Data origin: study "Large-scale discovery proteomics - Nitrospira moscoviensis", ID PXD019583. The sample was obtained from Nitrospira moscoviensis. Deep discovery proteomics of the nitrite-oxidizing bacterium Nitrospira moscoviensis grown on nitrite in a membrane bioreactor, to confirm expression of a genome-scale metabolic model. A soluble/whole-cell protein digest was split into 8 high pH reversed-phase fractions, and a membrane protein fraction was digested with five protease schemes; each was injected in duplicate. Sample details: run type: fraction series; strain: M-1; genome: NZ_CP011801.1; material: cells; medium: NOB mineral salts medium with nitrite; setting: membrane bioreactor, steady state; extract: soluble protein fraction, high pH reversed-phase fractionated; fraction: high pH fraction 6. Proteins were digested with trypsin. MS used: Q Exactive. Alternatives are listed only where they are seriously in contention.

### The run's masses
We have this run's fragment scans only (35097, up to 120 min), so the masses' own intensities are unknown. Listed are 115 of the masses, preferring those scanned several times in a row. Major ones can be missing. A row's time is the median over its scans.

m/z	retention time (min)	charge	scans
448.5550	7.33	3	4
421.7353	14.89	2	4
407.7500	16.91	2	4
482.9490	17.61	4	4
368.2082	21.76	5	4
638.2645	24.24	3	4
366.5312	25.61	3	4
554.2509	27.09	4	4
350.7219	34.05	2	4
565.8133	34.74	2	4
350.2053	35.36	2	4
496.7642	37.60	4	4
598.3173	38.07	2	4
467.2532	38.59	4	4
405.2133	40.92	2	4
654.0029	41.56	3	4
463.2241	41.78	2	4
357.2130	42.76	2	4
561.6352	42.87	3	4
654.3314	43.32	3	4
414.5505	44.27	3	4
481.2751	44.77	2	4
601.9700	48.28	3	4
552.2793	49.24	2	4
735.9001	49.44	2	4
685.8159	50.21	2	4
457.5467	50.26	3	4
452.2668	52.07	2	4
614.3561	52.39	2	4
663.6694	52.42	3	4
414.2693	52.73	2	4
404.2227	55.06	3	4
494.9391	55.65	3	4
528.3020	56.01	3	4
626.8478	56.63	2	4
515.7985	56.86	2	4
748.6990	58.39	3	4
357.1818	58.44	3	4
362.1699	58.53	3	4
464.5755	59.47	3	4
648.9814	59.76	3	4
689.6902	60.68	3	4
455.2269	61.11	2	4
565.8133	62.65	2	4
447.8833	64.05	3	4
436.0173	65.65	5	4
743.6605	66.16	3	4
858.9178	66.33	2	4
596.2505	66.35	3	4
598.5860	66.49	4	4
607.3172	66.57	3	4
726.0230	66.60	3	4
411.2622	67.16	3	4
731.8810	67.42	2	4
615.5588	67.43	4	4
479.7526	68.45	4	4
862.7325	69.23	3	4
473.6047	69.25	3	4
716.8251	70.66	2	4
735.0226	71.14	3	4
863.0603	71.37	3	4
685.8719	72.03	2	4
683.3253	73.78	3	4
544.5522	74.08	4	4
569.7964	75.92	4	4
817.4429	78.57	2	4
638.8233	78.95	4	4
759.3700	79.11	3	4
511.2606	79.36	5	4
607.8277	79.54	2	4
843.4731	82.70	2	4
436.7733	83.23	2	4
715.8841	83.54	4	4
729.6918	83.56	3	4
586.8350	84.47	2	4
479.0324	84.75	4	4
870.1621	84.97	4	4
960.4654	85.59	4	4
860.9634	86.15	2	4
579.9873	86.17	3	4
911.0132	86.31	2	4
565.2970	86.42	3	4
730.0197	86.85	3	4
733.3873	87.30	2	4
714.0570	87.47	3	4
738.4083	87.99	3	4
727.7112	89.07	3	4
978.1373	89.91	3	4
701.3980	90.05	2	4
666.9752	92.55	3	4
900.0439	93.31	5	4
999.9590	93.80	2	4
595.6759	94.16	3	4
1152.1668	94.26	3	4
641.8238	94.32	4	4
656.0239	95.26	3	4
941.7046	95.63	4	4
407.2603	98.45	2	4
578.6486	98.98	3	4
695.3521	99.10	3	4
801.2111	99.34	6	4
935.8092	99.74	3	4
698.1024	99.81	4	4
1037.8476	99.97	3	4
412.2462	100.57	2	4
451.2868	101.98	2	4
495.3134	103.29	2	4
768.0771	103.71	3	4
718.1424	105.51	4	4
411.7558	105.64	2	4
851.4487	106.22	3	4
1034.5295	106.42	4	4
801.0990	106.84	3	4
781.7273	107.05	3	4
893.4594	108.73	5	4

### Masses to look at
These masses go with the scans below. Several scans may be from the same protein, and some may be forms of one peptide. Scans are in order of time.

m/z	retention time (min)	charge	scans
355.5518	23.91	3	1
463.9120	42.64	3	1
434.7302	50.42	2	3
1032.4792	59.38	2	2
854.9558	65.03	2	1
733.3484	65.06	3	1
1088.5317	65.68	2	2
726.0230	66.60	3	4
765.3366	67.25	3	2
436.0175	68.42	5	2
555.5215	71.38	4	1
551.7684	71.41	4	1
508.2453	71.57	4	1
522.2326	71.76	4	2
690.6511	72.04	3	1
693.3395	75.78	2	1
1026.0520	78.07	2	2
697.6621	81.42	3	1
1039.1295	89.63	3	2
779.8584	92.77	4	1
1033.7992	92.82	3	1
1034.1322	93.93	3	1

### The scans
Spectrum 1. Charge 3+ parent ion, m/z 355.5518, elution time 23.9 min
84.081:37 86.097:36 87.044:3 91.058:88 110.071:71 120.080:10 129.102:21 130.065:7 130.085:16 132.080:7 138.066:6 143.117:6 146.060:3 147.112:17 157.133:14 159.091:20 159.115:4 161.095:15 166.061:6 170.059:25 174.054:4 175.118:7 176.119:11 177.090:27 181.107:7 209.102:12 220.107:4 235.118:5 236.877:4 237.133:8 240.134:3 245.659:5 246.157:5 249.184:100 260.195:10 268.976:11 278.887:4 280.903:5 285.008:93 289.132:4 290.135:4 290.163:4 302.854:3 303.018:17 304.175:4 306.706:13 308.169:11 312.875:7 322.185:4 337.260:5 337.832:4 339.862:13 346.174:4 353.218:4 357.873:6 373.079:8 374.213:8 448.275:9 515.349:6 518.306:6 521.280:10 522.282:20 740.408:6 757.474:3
Call: AVHPLVSTLK
Confidence in the match: 0.99
Fragment assignments: immonium K-NH3 at 84.08, immonium L/I at 86.10, immonium H at 110.07, y1-H2O at 129.10, y1-NH3 at 130.09, a2 at 143.12, y1 at 147.11, y2 at 260.20, b3-H2O at 290.16, b3 at 308.17, y4 at 448.28, b5 at 518.31, y7 at 757.47

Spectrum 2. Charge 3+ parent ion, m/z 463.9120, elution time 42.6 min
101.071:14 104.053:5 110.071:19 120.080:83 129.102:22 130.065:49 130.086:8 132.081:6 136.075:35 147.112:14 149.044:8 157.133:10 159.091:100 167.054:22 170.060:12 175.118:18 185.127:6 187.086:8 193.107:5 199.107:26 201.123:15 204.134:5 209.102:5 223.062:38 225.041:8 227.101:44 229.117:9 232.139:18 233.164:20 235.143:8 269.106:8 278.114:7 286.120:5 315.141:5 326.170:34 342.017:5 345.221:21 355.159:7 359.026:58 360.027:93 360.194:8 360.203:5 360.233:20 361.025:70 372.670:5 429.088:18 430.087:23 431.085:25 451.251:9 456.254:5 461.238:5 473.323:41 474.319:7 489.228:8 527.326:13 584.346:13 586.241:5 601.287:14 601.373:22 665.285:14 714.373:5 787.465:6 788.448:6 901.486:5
Call: PEVYNWQLGRK
Confidence in the match: 0.99
Fragment assignments: immonium Q at 101.07, y1-H2O at 129.10, y1-NH3 at 130.09, immonium Y at 136.08, y1 at 147.11, immonium W at 159.09, a2 at 199.11, b2 at 227.10, b3 at 326.17, y3 at 360.23, y7++ at 451.25, a4 at 461.24, y4 at 473.32, b4 at 489.23, y5-NH3 at 584.35, b5-NH3 at 586.24, y5 at 601.37, y7 at 901.49

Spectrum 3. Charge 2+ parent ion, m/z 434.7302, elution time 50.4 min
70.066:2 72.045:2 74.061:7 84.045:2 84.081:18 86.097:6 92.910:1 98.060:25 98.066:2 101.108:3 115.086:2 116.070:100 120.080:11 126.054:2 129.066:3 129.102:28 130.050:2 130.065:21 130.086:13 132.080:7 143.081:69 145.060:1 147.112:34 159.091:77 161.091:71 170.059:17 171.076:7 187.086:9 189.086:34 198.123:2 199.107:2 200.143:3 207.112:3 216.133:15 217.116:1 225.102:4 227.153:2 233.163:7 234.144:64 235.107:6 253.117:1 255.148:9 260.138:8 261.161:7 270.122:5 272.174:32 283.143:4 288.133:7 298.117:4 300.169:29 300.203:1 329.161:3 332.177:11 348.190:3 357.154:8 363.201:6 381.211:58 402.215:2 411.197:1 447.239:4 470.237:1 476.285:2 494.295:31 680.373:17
Call: STWLFSK
Confidence in the match: 0.99
Fragment assignments: immonium T at 74.06, immonium K-NH3 at 84.08, immonium L/I at 86.10, immonium K at 101.11, immonium F at 120.08, y1-H2O at 129.10, y1-NH3 at 130.09, y1 at 147.11, immonium W at 159.09, a2 at 161.09, b2-H2O at 171.08, b2 at 189.09, internal-FS-CO at 207.11, y2-H2O at 216.13, y2-NH3 at 217.12, internal-LF-CO at 233.16, y2 at 234.14, internal-FS at 235.11, internal-TW-CO at 260.14, internal-LF at 261.16, internal-TW-H2O at 270.12, internal-WL-CO at 272.17, internal-TW at 288.13, internal-WL at 300.17, y5-NH3++ at 332.18, internal-LFS at 348.19, b3-H2O at 357.15, y3-H2O at 363.20, y3 at 381.21, internal-WLF at 447.24, b4-H2O at 470.24, y4-H2O at 476.29, y4 at 494.30, y5 at 680.37

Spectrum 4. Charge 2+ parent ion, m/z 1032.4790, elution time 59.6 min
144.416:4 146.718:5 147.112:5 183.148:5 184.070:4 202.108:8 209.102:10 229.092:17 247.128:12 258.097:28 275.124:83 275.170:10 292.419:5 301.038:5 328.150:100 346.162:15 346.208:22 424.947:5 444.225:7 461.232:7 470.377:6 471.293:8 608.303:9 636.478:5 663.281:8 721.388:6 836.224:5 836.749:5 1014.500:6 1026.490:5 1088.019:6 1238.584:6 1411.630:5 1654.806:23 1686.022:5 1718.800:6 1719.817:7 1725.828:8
Call: HHAPYGVFEGM[+15.9949]TIFDAGAK
Confidence in the match: 0.99
Fragment assignments: y1 at 147.11, internal-HA at 209.10, a2 at 247.13, b2 at 275.12, y3 at 275.17, b3-H2O at 328.15, b3 at 346.16, y4 at 346.21, y5 at 461.23, y6 at 608.30, b12-H2O++ at 663.28, y7 at 721.39, y10 at 1026.49, y16-CH4SO at 1654.81, y16 at 1718.80, y16 isotope at 1719.82

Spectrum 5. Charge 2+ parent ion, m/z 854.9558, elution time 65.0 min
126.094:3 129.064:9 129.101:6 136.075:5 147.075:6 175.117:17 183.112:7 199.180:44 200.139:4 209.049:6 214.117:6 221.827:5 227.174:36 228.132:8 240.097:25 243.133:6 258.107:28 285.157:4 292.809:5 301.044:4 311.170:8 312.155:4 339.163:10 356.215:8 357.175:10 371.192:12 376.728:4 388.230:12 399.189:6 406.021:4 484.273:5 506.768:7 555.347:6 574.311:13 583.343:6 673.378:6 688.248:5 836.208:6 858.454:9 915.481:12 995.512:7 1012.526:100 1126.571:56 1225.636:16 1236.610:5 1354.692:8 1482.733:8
Call: LIEQVNPGGQVWNVR
Confidence in the match: 0.99
Fragment assignments: y1 at 175.12, a2 at 199.18, internal-QV-CO at 200.14, internal-VN at 214.12, b2 at 227.17, internal-QV at 228.13, internal-EQ-H2O at 240.10, internal-IE at 243.13, internal-EQ at 258.11, internal-VNP at 311.17, internal-EQV-H2O at 339.16, b3 at 356.22, internal-EQV at 357.18, internal-IEQ at 371.19, y3 at 388.23, b4 at 484.27, y9++ at 506.77, a5 at 555.35, y4 at 574.31, b5 at 583.34, y5 at 673.38, y7 at 858.45, y8 at 915.48, y9-NH3 at 995.51, y9 at 1012.53, y10 at 1126.57, y11 at 1225.64, y13 at 1482.73

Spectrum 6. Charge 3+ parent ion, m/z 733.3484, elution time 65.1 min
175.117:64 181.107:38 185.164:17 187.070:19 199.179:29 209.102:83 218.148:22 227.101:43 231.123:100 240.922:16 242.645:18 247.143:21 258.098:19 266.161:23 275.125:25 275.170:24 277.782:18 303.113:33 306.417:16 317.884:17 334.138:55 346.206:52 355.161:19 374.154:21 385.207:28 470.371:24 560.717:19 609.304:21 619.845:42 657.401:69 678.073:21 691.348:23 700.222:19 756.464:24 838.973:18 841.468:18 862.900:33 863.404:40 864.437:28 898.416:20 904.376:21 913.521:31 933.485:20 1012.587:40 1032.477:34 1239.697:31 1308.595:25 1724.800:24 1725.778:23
Call: KHHAPYGVFEGMTIFDAGAK with a sodium ion in place of a proton (+21.982 Da) (unlocalised)
Confidence in the match: 0.40
Fragment assignments: y2 at 218.15, y5++ at 231.12, b2 at 266.16, y3 at 275.17, internal-FDA at 334.14, y4 at 346.21, b3-H2O at 385.21, y16++ at 862.90, y16++ isotope at 863.40, y17++ at 898.42, y12 at 1308.60, y16 at 1724.80

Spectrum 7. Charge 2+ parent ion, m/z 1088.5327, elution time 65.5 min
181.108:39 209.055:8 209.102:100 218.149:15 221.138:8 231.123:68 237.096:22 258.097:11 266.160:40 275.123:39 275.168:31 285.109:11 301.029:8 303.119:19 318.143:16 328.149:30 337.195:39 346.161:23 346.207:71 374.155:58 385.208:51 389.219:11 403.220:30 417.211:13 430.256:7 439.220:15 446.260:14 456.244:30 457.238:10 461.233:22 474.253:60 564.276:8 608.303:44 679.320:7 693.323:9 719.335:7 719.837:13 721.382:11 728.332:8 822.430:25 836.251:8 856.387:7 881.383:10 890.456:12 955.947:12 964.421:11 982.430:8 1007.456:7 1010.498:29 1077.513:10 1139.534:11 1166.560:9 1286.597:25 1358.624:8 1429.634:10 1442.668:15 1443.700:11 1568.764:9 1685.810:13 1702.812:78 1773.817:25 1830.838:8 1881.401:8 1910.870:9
Compared with scan 4, the neutral mass is about 112.11 Da heavier. Recurring here: scan 4's y3, y4, y5, y6 and y7.
Call: KHHAPYGVFEGMTIFDAGAK
Confidence in the match: 0.99
Fragment assignments: internal-HA-CO at 181.11, internal-HA at 209.10, y2 at 218.15, b2 at 266.16, internal-HH at 275.12, y3 at 275.17, internal-PYG at 318.14, internal-HHA at 346.16, y4 at 346.21, b3-H2O at 385.21, b3 at 403.22, internal-PYGV at 417.21, a4 at 446.26, b4-H2O at 456.24, b4-NH3 at 457.24, y5 at 461.23, b4 at 474.25, internal-PYGVF at 564.28, y6 at 608.30, internal-PYGVFE at 693.32, b13-H2O++ at 719.34, b13-NH3++ at 719.84, y7 at 721.38, b13++ at 728.33, y8 at 822.43, b8 at 890.46, y18++ at 955.95, y10 at 1010.50, y11 at 1139.53, b10 at 1166.56, y12 at 1286.60, y14 at 1442.67, b14 at 1568.76, y16-NH3 at 1685.81, y16 at 1702.81, y17 at 1773.82, b16 at 1830.84, y18 at 1910.87

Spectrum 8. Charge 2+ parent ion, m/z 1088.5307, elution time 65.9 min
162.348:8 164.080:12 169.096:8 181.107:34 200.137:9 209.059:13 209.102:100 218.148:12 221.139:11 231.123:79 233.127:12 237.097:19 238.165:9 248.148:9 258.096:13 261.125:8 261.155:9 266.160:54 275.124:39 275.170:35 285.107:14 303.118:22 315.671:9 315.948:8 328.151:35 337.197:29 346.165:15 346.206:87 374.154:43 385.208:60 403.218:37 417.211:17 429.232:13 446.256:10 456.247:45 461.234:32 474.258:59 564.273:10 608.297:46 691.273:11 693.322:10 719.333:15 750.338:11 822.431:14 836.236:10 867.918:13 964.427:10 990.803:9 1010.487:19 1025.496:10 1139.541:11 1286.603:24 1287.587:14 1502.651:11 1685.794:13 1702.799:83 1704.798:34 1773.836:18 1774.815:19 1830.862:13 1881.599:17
The same precursor as scan 7 and at about the same time. Recurring here: scan 7's y5, y6, y8, y10, y11, y12, y16 and y17.
Call: KHHAPYGVFEGMTIFDAGAK
Confidence in the match: 0.98
Fragment assignments: internal-AP at 169.10, internal-HA-CO at 181.11, y2-H2O at 200.14, internal-HA at 209.10, y2 at 218.15, a2 at 238.17, b2-H2O at 248.15, b2 at 266.16, internal-HH at 275.12, y3 at 275.17, y4 at 346.21, b3-H2O at 385.21, b3 at 403.22, internal-PYGV at 417.21, b4-H2O at 456.25, y5 at 461.23, b4 at 474.26, y6 at 608.30, internal-PYGVFE at 693.32, b13-H2O++ at 719.33, y8 at 822.43, y10 at 1010.49, y11 at 1139.54, y12 at 1286.60, y16-NH3 at 1685.79, y16 at 1702.80, y17 at 1773.84, b16 at 1830.86

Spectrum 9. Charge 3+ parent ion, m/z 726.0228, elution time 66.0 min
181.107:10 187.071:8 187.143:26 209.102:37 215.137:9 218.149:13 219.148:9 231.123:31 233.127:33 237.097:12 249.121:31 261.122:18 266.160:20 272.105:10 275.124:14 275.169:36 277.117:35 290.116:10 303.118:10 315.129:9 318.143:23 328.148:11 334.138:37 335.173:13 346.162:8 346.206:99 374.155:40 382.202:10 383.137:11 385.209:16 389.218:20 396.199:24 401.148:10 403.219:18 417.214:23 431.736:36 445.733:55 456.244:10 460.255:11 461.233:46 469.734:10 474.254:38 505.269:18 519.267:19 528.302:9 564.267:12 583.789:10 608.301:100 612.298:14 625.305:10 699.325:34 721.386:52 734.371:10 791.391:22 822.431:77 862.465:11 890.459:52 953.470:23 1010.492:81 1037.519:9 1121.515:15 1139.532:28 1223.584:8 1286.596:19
Same neutral mass as scan 8, at another charge and at about the same time. The peaks in common include that scan's y3, y4, y5, y6, y8, y10, y11 and y12.
Call: KHHAPYGVFEGMTIFDAGAK
Confidence in the match: 0.99
Fragment assignments: internal-HA-CO at 181.11, internal-EG at 187.07, internal-TI-CO at 187.14, internal-HA at 209.10, internal-TI at 215.14, y2 at 218.15, y5++ at 231.12, internal-PY-CO at 233.13, internal-FE-CO at 249.12, internal-PY at 261.12, b2 at 266.16, internal-GMT-H2O at 272.11, internal-HH at 275.12, y3 at 275.17, internal-FE at 277.12, internal-GMT at 290.12, internal-DAGA at 315.13, internal-PYG at 318.14, internal-FEG at 334.14, internal-HHA at 346.16, y4 at 346.21, b3-H2O at 385.21, b7++ at 396.20, b3 at 403.22, internal-PYGV at 417.21, b8++ at 445.73, b4-H2O at 456.24, y5 at 461.23, b4 at 474.25, b9++ at 519.27, b10++ at 583.79, y6 at 608.30, b11++ at 612.30, y7 at 721.39, b6 at 734.37, b7 at 791.39, y8 at 822.43, a8 at 862.47, b8 at 890.46, y9 at 953.47, y10 at 1010.49, b9 at 1037.52, y11-H2O at 1121.52, y11 at 1139.53, b11 at 1223.58, y12 at 1286.60

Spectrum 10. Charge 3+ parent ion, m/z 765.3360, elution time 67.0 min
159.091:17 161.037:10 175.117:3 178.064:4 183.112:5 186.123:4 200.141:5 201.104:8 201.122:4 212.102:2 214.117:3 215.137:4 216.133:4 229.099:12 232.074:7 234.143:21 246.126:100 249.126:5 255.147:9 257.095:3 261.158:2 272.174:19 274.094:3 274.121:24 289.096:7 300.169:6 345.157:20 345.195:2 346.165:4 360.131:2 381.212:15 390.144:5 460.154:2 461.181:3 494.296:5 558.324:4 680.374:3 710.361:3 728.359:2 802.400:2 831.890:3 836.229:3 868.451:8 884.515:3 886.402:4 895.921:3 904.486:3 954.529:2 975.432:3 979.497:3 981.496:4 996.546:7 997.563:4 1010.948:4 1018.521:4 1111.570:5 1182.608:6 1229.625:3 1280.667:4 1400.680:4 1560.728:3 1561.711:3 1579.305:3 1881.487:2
Against scan 3, this peptide measures about 1425.54 Da heavier. Recurring here: scan 3's y2, y3, y4 and y5.
Call: C[+57.0215]LAC[+57.0215]QTC[+57.0215]SMADKSTWLFSK
Confidence in the match: 0.99
Fragment assignments: immonium W at 159.09, y2-H2O at 216.13, internal-AC[+57.0215] at 232.07, y2 at 234.14, a2 at 246.13, internal-LF at 261.16, internal-WL-CO at 272.17, b2 at 274.12, internal-C[+57.0215]Q at 289.10, internal-WL at 300.17, b3 at 345.16, internal-AC[+57.0215]Q at 360.13, y3 at 381.21, internal-C[+57.0215]QT at 390.14, internal-AC[+57.0215]QT at 461.18, y4 at 494.30, y5 at 680.37, y7 at 868.45, y15-H2O++ at 886.40, y16++ at 975.43, y8 at 996.55, y17++ at 1010.95, y9 at 1111.57, y10 at 1182.61, y12 at 1400.68

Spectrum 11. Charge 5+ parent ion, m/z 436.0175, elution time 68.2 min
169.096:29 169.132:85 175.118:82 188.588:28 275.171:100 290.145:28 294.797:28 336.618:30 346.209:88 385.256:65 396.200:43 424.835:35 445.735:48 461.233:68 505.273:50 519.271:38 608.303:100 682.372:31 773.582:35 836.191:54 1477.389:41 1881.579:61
The same neutral mass as scan 7, in a different charge state, but 3 min later. The peaks in common include that scan's y3, y4, y5 and y6.
Call: KHHAPYGVFEGMTIFDAGAK
Confidence in the match: 0.90
Fragment assignments: internal-AP at 169.10, y3 at 275.17, y4 at 346.21, b7++ at 396.20, b8++ at 445.74, y5 at 461.23, b9++ at 519.27, y6 at 608.30

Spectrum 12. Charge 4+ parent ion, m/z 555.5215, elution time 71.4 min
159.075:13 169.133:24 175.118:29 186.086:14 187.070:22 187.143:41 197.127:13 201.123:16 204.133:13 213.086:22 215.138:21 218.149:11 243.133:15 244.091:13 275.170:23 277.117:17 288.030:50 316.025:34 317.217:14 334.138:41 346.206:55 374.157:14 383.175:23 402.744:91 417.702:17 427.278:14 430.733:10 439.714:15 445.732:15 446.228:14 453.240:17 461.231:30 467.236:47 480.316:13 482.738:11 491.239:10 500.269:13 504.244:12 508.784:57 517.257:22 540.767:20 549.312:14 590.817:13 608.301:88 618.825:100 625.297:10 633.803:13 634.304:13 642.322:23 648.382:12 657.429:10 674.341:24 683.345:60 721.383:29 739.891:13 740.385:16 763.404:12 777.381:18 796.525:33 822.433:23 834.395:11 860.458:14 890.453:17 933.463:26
Compared with scan 11, this peptide measures about 43.01 Da heavier. Shared peaks include scan 11's y3, y4, y5 and y6. Moved by the same mass, divided by the ion's charge: that scan's b7++ to 417.70, b8++ to 467.24, b9++ to 540.77.
Call: [+43.0058]-KHHAPYGVFEGMTIFDAGAK
Confidence in the match: 0.80
Fragment assignments: y2-NH3 at 201.12, y2 at 218.15, internal-DAG at 244.09, y3 at 275.17, internal-FEG at 334.14, y4 at 346.21, b7++ at 417.70, b3 at 446.23, y5 at 461.23, b8++ at 467.24, b4 at 517.26, b9++ at 540.77, y6 at 608.30, b16+++ at 625.30, b11++ at 633.80, b11++ isotope at 634.30, y7 at 721.38, b6 at 777.38, y8 at 822.43, b7 at 834.40, b8 at 933.46

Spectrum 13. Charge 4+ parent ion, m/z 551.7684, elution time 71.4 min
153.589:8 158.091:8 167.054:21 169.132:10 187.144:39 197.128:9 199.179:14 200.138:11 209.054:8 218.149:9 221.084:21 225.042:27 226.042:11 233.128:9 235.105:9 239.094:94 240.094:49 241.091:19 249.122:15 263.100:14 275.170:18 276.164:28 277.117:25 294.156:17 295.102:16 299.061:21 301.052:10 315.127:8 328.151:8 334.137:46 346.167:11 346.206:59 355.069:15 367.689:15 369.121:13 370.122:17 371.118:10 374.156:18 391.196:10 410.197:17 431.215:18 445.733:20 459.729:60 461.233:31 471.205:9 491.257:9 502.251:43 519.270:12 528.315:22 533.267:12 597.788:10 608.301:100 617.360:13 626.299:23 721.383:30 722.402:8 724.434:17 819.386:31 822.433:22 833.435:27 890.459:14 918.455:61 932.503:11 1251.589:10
Against scan 11, this peptide measures about 27.99 Da heavier. Shared peaks include that scan's y3, y4, y5 and y6. Moved by the same mass, divided by the ion's charge: scan 11's b7++ to 410.20, b8++ to 459.73, b9++ to 533.27.
Call: K[+27.9949]HHAPYGVFEGMTIFDAGAK
Confidence in the match: 0.80
Also possible: [+27.9949]-KHHAPYGVFEGMTIFDAGAK [0.10]
Fragment assignments (first sequence): y2-H2O at 200.14, y2 at 218.15, internal-FD-CO at 235.11, internal-FE-CO at 249.12, internal-FD at 263.10, y3 at 275.17, internal-FE at 277.12, b2 at 294.16, internal-DAGA at 315.13, internal-FEG at 334.14, y4 at 346.21, b7++ at 410.20, b3 at 431.22, b8++ at 459.73, y5 at 461.23, b4 at 502.25, b9++ at 533.27, b10++ at 597.79, y6 at 608.30, b11++ at 626.30, y7 at 721.38, b7 at 819.39, y8 at 822.43, a8 at 890.46, b8 at 918.46, b11 at 1251.59

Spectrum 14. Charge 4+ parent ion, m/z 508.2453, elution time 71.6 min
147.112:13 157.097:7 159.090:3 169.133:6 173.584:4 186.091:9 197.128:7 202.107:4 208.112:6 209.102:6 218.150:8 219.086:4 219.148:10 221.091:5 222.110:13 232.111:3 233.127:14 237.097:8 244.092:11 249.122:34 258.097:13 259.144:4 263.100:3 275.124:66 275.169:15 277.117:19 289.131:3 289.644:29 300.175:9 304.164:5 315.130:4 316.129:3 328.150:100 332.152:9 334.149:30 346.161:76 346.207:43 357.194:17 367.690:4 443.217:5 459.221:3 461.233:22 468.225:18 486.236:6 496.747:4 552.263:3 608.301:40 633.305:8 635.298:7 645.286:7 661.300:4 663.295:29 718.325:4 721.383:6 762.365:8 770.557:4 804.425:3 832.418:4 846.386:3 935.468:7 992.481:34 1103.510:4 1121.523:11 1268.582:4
Relative to scan 4, this peptide measures about 33.99 Da lighter. The peaks in common include scan 4's b2, b3, y1, y3, y4, y5, y6 and y7. Moved by the same mass: that scan's y10 to 992.48.
Call: HHAPYGVFEGMT[-18.0106]IFDAGAK
Confidence in the match: 0.85
Fragment assignments: y1 at 147.11, internal-GV at 157.10, internal-T[-18.0106]I-CO at 169.13, b3++ at 173.58, internal-T[-18.0106]I at 197.13, internal-HA at 209.10, y2 at 218.15, internal-YG at 221.09, b4++ at 222.11, internal-DAG at 244.09, internal-FE-CO at 249.12, internal-FD at 263.10, b2 at 275.12, y3 at 275.17, internal-FE at 277.12, internal-GVF at 304.16, internal-DAGA at 315.13, b3-H2O at 328.15, b6++ at 332.15, b3 at 346.16, y4 at 346.21, b4 at 443.22, internal-T[-18.0106]IFD at 459.22, y5 at 461.23, y10++ at 496.75, y11-H2O++ at 552.26, y6 at 608.30, a6 at 635.30, b6-H2O at 645.29, b6 at 663.30, y7 at 721.38, b7 at 762.37, y8 at 804.43, y9 at 935.47, y10 at 992.48, y11-H2O at 1103.51, y11 at 1121.52, y12 at 1268.58

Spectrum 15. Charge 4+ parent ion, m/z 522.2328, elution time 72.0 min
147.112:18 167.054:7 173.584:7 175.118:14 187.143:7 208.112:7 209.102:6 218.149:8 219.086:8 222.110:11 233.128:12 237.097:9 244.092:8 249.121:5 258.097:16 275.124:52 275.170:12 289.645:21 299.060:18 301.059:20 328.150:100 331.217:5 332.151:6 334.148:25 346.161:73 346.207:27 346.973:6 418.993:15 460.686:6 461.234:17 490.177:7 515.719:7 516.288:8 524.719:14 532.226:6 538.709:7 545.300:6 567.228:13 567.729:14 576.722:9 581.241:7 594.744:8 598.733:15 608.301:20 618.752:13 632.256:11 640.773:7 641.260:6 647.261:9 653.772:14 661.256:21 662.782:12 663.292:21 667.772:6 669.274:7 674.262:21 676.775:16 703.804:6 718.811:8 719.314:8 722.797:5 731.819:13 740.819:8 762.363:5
Against scan 4, the neutral mass is about 21.96 Da heavier. The peaks in common include that scan's b2, b3, y1, y3, y4, y5 and y6.
Call: HHAPYGVFEGMTIFDAGAK + a calcium ion in place of two protons (+37.947 Da) (site open)
Confidence in the match: 0.90
Fragment assignments: y1 at 147.11, b3++ at 173.58, internal-HA at 209.10, y2 at 218.15, b4++ at 222.11, internal-DAG at 244.09, b2 at 275.12, y3 at 275.17, b3-H2O at 328.15, b6++ at 332.15, b3 at 346.16, y4 at 346.21, y5 at 461.23, b9++ at 538.71, b10++ at 567.23, b10++ isotope at 567.73, y6 at 608.30, y12-H2O++ at 653.77, y12++ at 662.78, b6 at 663.29, b12-H2O++ at 674.26, y13-NH3++ at 703.80, y14-H2O++ at 731.82, y14++ at 740.82, b7 at 762.36

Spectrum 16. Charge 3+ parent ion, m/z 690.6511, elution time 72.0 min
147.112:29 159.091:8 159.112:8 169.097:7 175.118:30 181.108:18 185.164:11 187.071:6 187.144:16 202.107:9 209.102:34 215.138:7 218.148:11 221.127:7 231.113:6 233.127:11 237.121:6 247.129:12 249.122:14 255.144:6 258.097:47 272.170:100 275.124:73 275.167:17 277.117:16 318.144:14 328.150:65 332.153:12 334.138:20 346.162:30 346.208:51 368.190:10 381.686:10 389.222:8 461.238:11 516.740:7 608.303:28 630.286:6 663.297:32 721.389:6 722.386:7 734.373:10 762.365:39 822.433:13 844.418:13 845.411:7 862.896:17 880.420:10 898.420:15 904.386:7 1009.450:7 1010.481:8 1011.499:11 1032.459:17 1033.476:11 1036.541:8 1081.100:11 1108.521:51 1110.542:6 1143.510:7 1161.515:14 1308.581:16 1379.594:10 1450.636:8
Call: none found

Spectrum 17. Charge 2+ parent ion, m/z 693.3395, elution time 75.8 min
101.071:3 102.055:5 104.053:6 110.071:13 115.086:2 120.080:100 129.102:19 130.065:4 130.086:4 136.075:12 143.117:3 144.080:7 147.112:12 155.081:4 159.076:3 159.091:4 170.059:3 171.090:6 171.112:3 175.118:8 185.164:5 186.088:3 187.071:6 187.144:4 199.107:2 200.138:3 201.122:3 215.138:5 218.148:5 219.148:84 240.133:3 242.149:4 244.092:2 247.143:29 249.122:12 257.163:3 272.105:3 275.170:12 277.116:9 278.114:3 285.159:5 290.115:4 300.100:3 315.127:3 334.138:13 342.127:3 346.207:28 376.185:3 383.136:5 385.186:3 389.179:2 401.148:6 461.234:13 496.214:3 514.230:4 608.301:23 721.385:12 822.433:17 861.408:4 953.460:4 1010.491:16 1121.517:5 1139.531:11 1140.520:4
Compared with scan 9, the neutral mass is about 790.38 Da lighter. Recurring here: scan 9's y3, y4, y5, y6, y7, y8, y10 and y11. Shifted by that mass: that scan's b9 to 247.14 (b2 here).
Call: VFEGMTIFDAGAK
Confidence in the match: 0.99
Fragment assignments: immonium E at 102.06, immonium M at 104.05, immonium F at 120.08, y1-H2O at 129.10, y1-NH3 at 130.09, y1 at 147.11, internal-EG-CO at 159.08, internal-EG at 187.07, internal-TI-CO at 187.14, y2-H2O at 200.14, y2-NH3 at 201.12, internal-TI at 215.14, y2 at 218.15, a2 at 219.15, internal-DAG at 244.09, b2 at 247.14, internal-FE-CO at 249.12, internal-GMT-H2O at 272.11, y3 at 275.17, internal-FE at 277.12, internal-GMT at 290.12, internal-DAGA at 315.13, internal-FEG at 334.14, y4 at 346.21, b3 at 376.19, y5 at 461.23, y6 at 608.30, y7 at 721.39, y8 at 822.43, y10 at 1010.49, y11-H2O at 1121.52, y11 at 1139.53

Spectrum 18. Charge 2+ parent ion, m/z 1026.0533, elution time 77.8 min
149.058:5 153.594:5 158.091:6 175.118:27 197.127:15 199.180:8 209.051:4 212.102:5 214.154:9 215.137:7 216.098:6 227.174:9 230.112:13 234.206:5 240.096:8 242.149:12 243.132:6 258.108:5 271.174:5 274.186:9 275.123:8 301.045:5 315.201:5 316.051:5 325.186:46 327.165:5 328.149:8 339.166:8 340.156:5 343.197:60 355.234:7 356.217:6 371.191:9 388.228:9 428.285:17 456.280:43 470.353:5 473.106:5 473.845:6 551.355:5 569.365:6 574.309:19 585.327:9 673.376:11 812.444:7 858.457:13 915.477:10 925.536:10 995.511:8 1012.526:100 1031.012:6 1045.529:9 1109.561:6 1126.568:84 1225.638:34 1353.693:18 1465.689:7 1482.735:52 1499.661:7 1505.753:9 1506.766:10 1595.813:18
Relative to scan 5, the neutral mass is about 342.19 Da heavier. Shared peaks include scan 5's y4, y5, y7, y8, y9, y10, y11 and y13. Moved by the same mass: that scan's b2 to 569.37 (b5 here), b5 to 925.54 (b8 here).
Call: ITQLIEQVNPGGQVWNVR
Confidence in the match: 0.99
Fragment assignments: y1-NH3 at 158.09, y1 at 175.12, b2-H2O at 197.13, internal-LI-CO at 199.18, internal-NP at 212.10, internal-QL-CO at 214.15, b2 at 215.14, internal-LI at 227.17, internal-TQ at 230.11, internal-EQ-H2O at 240.10, internal-QL at 242.15, internal-IE at 243.13, internal-EQ at 258.11, y2 at 274.19, a3 at 315.20, b3-H2O at 325.19, b3 at 343.20, internal-QLI at 355.23, internal-LIE at 356.22, internal-IEQ at 371.19, y3 at 388.23, a4 at 428.29, b4 at 456.28, b5-H2O at 551.36, b5 at 569.37, y4 at 574.31, y5 at 673.38, y7 at 858.46, y8 at 915.48, b8 at 925.54, y9-NH3 at 995.51, y9 at 1012.53, y10 at 1126.57, y11 at 1225.64, y12 at 1353.69, y13 at 1482.74, y14 at 1595.81

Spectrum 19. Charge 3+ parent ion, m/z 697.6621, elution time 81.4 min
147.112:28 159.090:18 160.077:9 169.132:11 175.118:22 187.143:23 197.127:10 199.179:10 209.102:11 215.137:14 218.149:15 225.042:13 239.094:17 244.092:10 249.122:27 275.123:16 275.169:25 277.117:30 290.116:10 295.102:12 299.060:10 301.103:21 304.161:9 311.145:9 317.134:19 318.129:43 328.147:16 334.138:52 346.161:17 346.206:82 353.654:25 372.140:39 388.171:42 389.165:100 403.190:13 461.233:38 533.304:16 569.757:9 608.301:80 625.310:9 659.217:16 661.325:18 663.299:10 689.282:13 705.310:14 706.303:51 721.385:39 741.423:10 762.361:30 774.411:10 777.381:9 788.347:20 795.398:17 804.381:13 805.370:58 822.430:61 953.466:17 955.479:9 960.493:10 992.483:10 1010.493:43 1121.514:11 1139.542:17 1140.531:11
Against scan 15, the neutral mass is about 5.06 Da heavier. The peaks in common include scan 15's y1, y2, y3, y4, y5 and y6. Moved by the same mass, divided by the ion's charge: scan 15's b10++ to 569.76.
Call: [+43.0058]-HHAPYGVFEGMTIFDAGAK
Confidence in the match: 0.80
Fragment assignments: y1 at 147.11, internal-TI-CO at 187.14, internal-TI-H2O at 197.13, internal-HA at 209.10, internal-TI at 215.14, y2 at 218.15, internal-DAG at 244.09, internal-FE-CO at 249.12, y3 at 275.17, internal-FE at 277.12, internal-GMT at 290.12, b2 at 318.13, internal-FEG at 334.14, y4 at 346.21, b6++ at 353.65, b3 at 389.17, b7++ at 403.19, y5 at 461.23, b10++ at 569.76, y6 at 608.30, b6 at 706.30, y7 at 721.39, b7 at 805.37, y8 at 822.43, y9 at 953.47, y10-H2O at 992.48, y10 at 1010.49, y11-H2O at 1121.51, y11 at 1139.54

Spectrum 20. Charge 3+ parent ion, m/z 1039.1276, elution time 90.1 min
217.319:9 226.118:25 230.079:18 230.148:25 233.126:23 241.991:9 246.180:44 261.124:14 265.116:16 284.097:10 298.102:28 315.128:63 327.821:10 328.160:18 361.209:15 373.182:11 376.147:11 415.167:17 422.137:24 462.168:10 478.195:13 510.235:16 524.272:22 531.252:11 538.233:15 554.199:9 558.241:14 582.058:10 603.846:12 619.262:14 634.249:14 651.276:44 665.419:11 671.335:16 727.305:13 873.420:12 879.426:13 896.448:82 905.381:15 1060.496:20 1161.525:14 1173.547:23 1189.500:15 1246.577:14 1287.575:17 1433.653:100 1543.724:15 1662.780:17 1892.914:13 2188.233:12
Call: GQEYM[+15.9949]WWNNVETKPYGGYPQFYDVK
Confidence in the match: 0.90
Fragment assignments: internal-PQ at 226.12, internal-TK at 230.15, internal-PY-CO at 233.13, y2 at 246.18, internal-PY at 261.12, b3-NH3 at 298.10, b3 at 315.13, internal-NNV at 328.16, y3 at 361.21, internal-WNN at 415.17, b4 at 478.20, y4 at 524.27, internal-PQFYD at 651.28, y5 at 671.34, y7-NH3 at 879.43, y7 at 896.45, y10 at 1173.55, b21-H2O++ at 1287.58, y12 at 1433.65, y13-H2O at 1543.72, y14 at 1662.78

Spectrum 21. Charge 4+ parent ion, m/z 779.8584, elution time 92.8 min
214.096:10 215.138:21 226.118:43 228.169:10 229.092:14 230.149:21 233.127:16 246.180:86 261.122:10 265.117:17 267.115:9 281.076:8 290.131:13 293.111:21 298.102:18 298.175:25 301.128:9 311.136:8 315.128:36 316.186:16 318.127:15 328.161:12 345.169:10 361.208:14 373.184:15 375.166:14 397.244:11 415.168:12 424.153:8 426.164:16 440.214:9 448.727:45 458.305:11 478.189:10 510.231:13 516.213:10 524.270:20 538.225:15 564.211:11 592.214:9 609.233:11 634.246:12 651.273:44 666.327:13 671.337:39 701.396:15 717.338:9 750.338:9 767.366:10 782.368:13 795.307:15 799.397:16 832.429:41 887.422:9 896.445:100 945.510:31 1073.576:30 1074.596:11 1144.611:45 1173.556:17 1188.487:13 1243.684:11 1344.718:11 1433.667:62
Call: GQEYMWW[+15.9949]NNVETKPYGGYPQFYDVK isolated at M+1
Confidence in the match: 0.80
Also possible: GQEYMW[+15.9949]WNNVETKPYGGYPQFYDVK isolated at M+1 [0.05]
Fragment assignments (first sequence): internal-PQ at 226.12, y2-H2O at 228.17, internal-NN at 229.09, internal-TK at 230.15, internal-PY-CO at 233.13, y2 at 246.18, internal-PY at 261.12, internal-EY-CO at 265.12, internal-MW-CO at 290.13, internal-EY at 293.11, b3-NH3 at 298.10, internal-FY at 311.14, b3 at 315.13, internal-MW at 318.13, internal-NNV at 328.16, y3 at 361.21, internal-PQF at 373.18, internal-PYGG at 375.17, internal-EYM at 424.15, internal-FYD at 426.16, y7-NH3++ at 440.21, y7++ at 448.73, b4 at 478.19, y4 at 524.27, internal-PYGGY at 538.23, b5 at 609.23, internal-MWW[+15.9949]N at 634.25, internal-PQFYD at 651.27, y5 at 671.34, y12++ at 717.34, internal-PQFYDV at 750.34, y6-NH3 at 782.37, b6 at 795.31, y6 at 799.40, y15-H2O++ at 887.42, y7 at 896.45, y10 at 1173.56, y12 at 1433.67

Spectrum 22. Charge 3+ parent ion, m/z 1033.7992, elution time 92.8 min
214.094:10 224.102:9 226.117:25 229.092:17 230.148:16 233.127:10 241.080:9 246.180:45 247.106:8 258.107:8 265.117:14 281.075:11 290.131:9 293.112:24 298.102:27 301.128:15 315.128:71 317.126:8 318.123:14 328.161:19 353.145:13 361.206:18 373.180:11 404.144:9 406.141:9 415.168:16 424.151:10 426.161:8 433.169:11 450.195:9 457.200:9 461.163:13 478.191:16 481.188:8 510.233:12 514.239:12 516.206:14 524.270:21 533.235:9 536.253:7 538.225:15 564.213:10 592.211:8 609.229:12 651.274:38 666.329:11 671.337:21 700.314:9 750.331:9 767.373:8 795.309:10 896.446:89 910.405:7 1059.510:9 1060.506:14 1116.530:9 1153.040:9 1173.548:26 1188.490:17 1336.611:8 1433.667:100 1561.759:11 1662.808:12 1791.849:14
Compared with scan 20, the neutral mass is about 15.99 Da lighter. The peaks in common include scan 20's y2, y3, y4, y5, y7, y10, y12 and y14.
Call: GQEYMWWNNVETKPYGGYPQFYDVK
Confidence in the match: 0.99
Fragment assignments: internal-PQ at 226.12, internal-NN at 229.09, internal-TK at 230.15, y2 at 246.18, internal-QE at 258.11, internal-EY-CO at 265.12, internal-MW-CO at 290.13, internal-EY at 293.11, b3-NH3 at 298.10, internal-WN at 301.13, b3 at 315.13, internal-MW at 318.12, internal-NNV at 328.16, y3 at 361.21, internal-EYM-H2O at 406.14, internal-WNN at 415.17, internal-EYM at 424.15, internal-FYD at 426.16, a4 at 450.20, internal-NNVE at 457.20, b4-NH3 at 461.16, b4 at 478.19, internal-YMW at 481.19, internal-WNNV at 514.24, y4 at 524.27, internal-PYGGY at 538.23, b5 at 609.23, internal-PQFYD at 651.27, y5 at 671.34, b6 at 795.31, y7 at 896.45, y8 at 1059.51, y9 at 1116.53, y19++ at 1153.04, y10 at 1173.55, y11 at 1336.61, y12 at 1433.67, y13 at 1561.76, y14 at 1662.81, y15 at 1791.85

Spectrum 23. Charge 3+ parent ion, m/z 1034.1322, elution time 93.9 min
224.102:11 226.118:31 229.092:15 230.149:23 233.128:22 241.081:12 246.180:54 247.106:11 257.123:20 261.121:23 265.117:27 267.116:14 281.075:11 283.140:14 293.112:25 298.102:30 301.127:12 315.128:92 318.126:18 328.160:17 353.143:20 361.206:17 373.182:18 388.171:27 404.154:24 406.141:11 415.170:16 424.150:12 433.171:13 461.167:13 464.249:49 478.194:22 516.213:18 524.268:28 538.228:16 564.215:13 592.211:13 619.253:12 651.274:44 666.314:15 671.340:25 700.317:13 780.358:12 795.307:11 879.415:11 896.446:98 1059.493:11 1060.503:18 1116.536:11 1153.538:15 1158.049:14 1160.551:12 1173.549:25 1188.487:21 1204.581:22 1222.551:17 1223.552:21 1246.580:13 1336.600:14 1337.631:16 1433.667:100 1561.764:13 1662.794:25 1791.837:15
Against scan 22, this peptide measures about 1.00 Da heavier. Recurring here: scan 22's y7, y9, y10, y11, y12, y13, y14 and y15. Moved by the same mass, divided by the ion's charge: scan 22's y19++ to 1153.54.
Call: GQEYMWWN[+0.9840]NVETKPYGGYPQFYDVK
Confidence in the match: 0.55
Also possible: GQEYMWWNN[+0.9840]VETKPYGGYPQFYDVK [0.40]
Fragment assignments (first sequence): internal-PQ at 226.12, internal-TK at 230.15, internal-PY-CO at 233.13, y2 at 246.18, internal-PY at 261.12, internal-EY-CO at 265.12, internal-EY at 293.11, b3-NH3 at 298.10, b3 at 315.13, internal-MW at 318.13, y3 at 361.21, internal-EYM-H2O at 406.14, internal-EYM at 424.15, b4-NH3 at 461.17, b4 at 478.19, y4 at 524.27, internal-PYGGY at 538.23, b5-NH3 at 592.21, internal-PQFYD at 651.27, y5 at 671.34, b6 at 795.31, y7-NH3 at 879.42, y7 at 896.45, y18++ at 1060.50, y9 at 1116.54, y19++ at 1153.54, y10 at 1173.55, y20++ at 1246.58, y11 at 1336.60, y12 at 1433.67, y13 at 1561.76, y14 at 1662.79, y15 at 1791.84

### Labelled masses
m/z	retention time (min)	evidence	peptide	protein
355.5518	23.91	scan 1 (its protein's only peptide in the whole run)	AVHPLVSTLK	HEAT repeat domain-containing protein (A0A0K2GJS3) (rests on one peptide)
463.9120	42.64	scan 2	PEVYNWQLGRK	Putative Nitrite oxidoreductase, beta subunit (A0A0K2GJX9)
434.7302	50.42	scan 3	STWLFSK	Putative Nitrite oxidoreductase, beta subunit (A0A0K2GJX9)
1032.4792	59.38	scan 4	HHAPYGVFEGM[+15.9949]TIFDAGAK	Putative Nitrite oxidoreductase, beta subunit (A0A0K2GJX9)
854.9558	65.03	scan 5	LIEQVNPGGQVWNVR	Putative Nitrite oxidoreductase, beta subunit (A0A0K2GJX9)
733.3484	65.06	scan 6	KHHAPYGVFEGMTIFDAGAK with a sodium ion in place of a proton (+21.982 Da); the site is not settled (only a guess)	Putative Nitrite oxidoreductase, beta subunit (A0A0K2GJX9), if the peptide is right
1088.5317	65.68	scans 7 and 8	KHHAPYGVFEGMTIFDAGAK	Putative Nitrite oxidoreductase, beta subunit (A0A0K2GJX9)
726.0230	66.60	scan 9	KHHAPYGVFEGMTIFDAGAK	Putative Nitrite oxidoreductase, beta subunit (A0A0K2GJX9)
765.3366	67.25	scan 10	C[+57.0215]LAC[+57.0215]QTC[+57.0215]SMADKSTWLFSK	Putative Nitrite oxidoreductase, beta subunit (A0A0K2GJX9)
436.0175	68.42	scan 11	KHHAPYGVFEGMTIFDAGAK	Putative Nitrite oxidoreductase, beta subunit (A0A0K2GJX9)
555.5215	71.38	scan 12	[+43.0058]-KHHAPYGVFEGMTIFDAGAK (uncertain)	Putative Nitrite oxidoreductase, beta subunit (A0A0K2GJX9), if the peptide is right
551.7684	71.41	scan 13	K[+27.9949]HHAPYGVFEGMTIFDAGAK (site uncertain)	Putative Nitrite oxidoreductase, beta subunit (A0A0K2GJX9)
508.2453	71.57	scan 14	HHAPYGVFEGMT[-18.0106]IFDAGAK	Putative Nitrite oxidoreductase, beta subunit (A0A0K2GJX9)
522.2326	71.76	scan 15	HHAPYGVFEGMTIFDAGAK plus a calcium ion in place of two protons (+37.947 Da), site not determined	Putative Nitrite oxidoreductase, beta subunit (A0A0K2GJX9)
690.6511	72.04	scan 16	unlabelled	-
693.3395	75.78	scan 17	VFEGMTIFDAGAK	Putative Nitrite oxidoreductase, beta subunit (A0A0K2GJX9)
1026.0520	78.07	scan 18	ITQLIEQVNPGGQVWNVR	Putative Nitrite oxidoreductase, beta subunit (A0A0K2GJX9)
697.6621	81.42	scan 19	[+43.0058]-HHAPYGVFEGMTIFDAGAK (uncertain)	Putative Nitrite oxidoreductase, beta subunit (A0A0K2GJX9), if the peptide is right
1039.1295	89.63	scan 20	GQEYM[+15.9949]WWNNVETKPYGGYPQFYDVK	Putative Nitrite oxidoreductase, beta subunit (A0A0K2GJX9)
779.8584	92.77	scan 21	GQEYMWW[+15.9949]NNVETKPYGGYPQFYDVK isolated at M+1 (site uncertain)	Putative Nitrite oxidoreductase, beta subunit (A0A0K2GJX9)
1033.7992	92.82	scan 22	GQEYMWWNNVETKPYGGYPQFYDVK	Putative Nitrite oxidoreductase, beta subunit (A0A0K2GJX9)
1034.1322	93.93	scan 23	GQEYMWWN[+0.9840]NVETKPYGGYPQFYDVK (site uncertain)	Putative Nitrite oxidoreductase, beta subunit (A0A0K2GJX9)

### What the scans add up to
- Scans 2, 3, 4, 5, 7, 8, 9, 10, 11, 13, 14, 15, 17, 18, 20, 21, 22 and 23: 9 peptides of Putative Nitrite oxidoreductase, beta subunit (NITMOv2_4533, A0A0K2GJX9). These scans cover residues 2-12, 35-96 and 100-119 of its 429 residues. Scans 6, 12 and 19 may belong here too.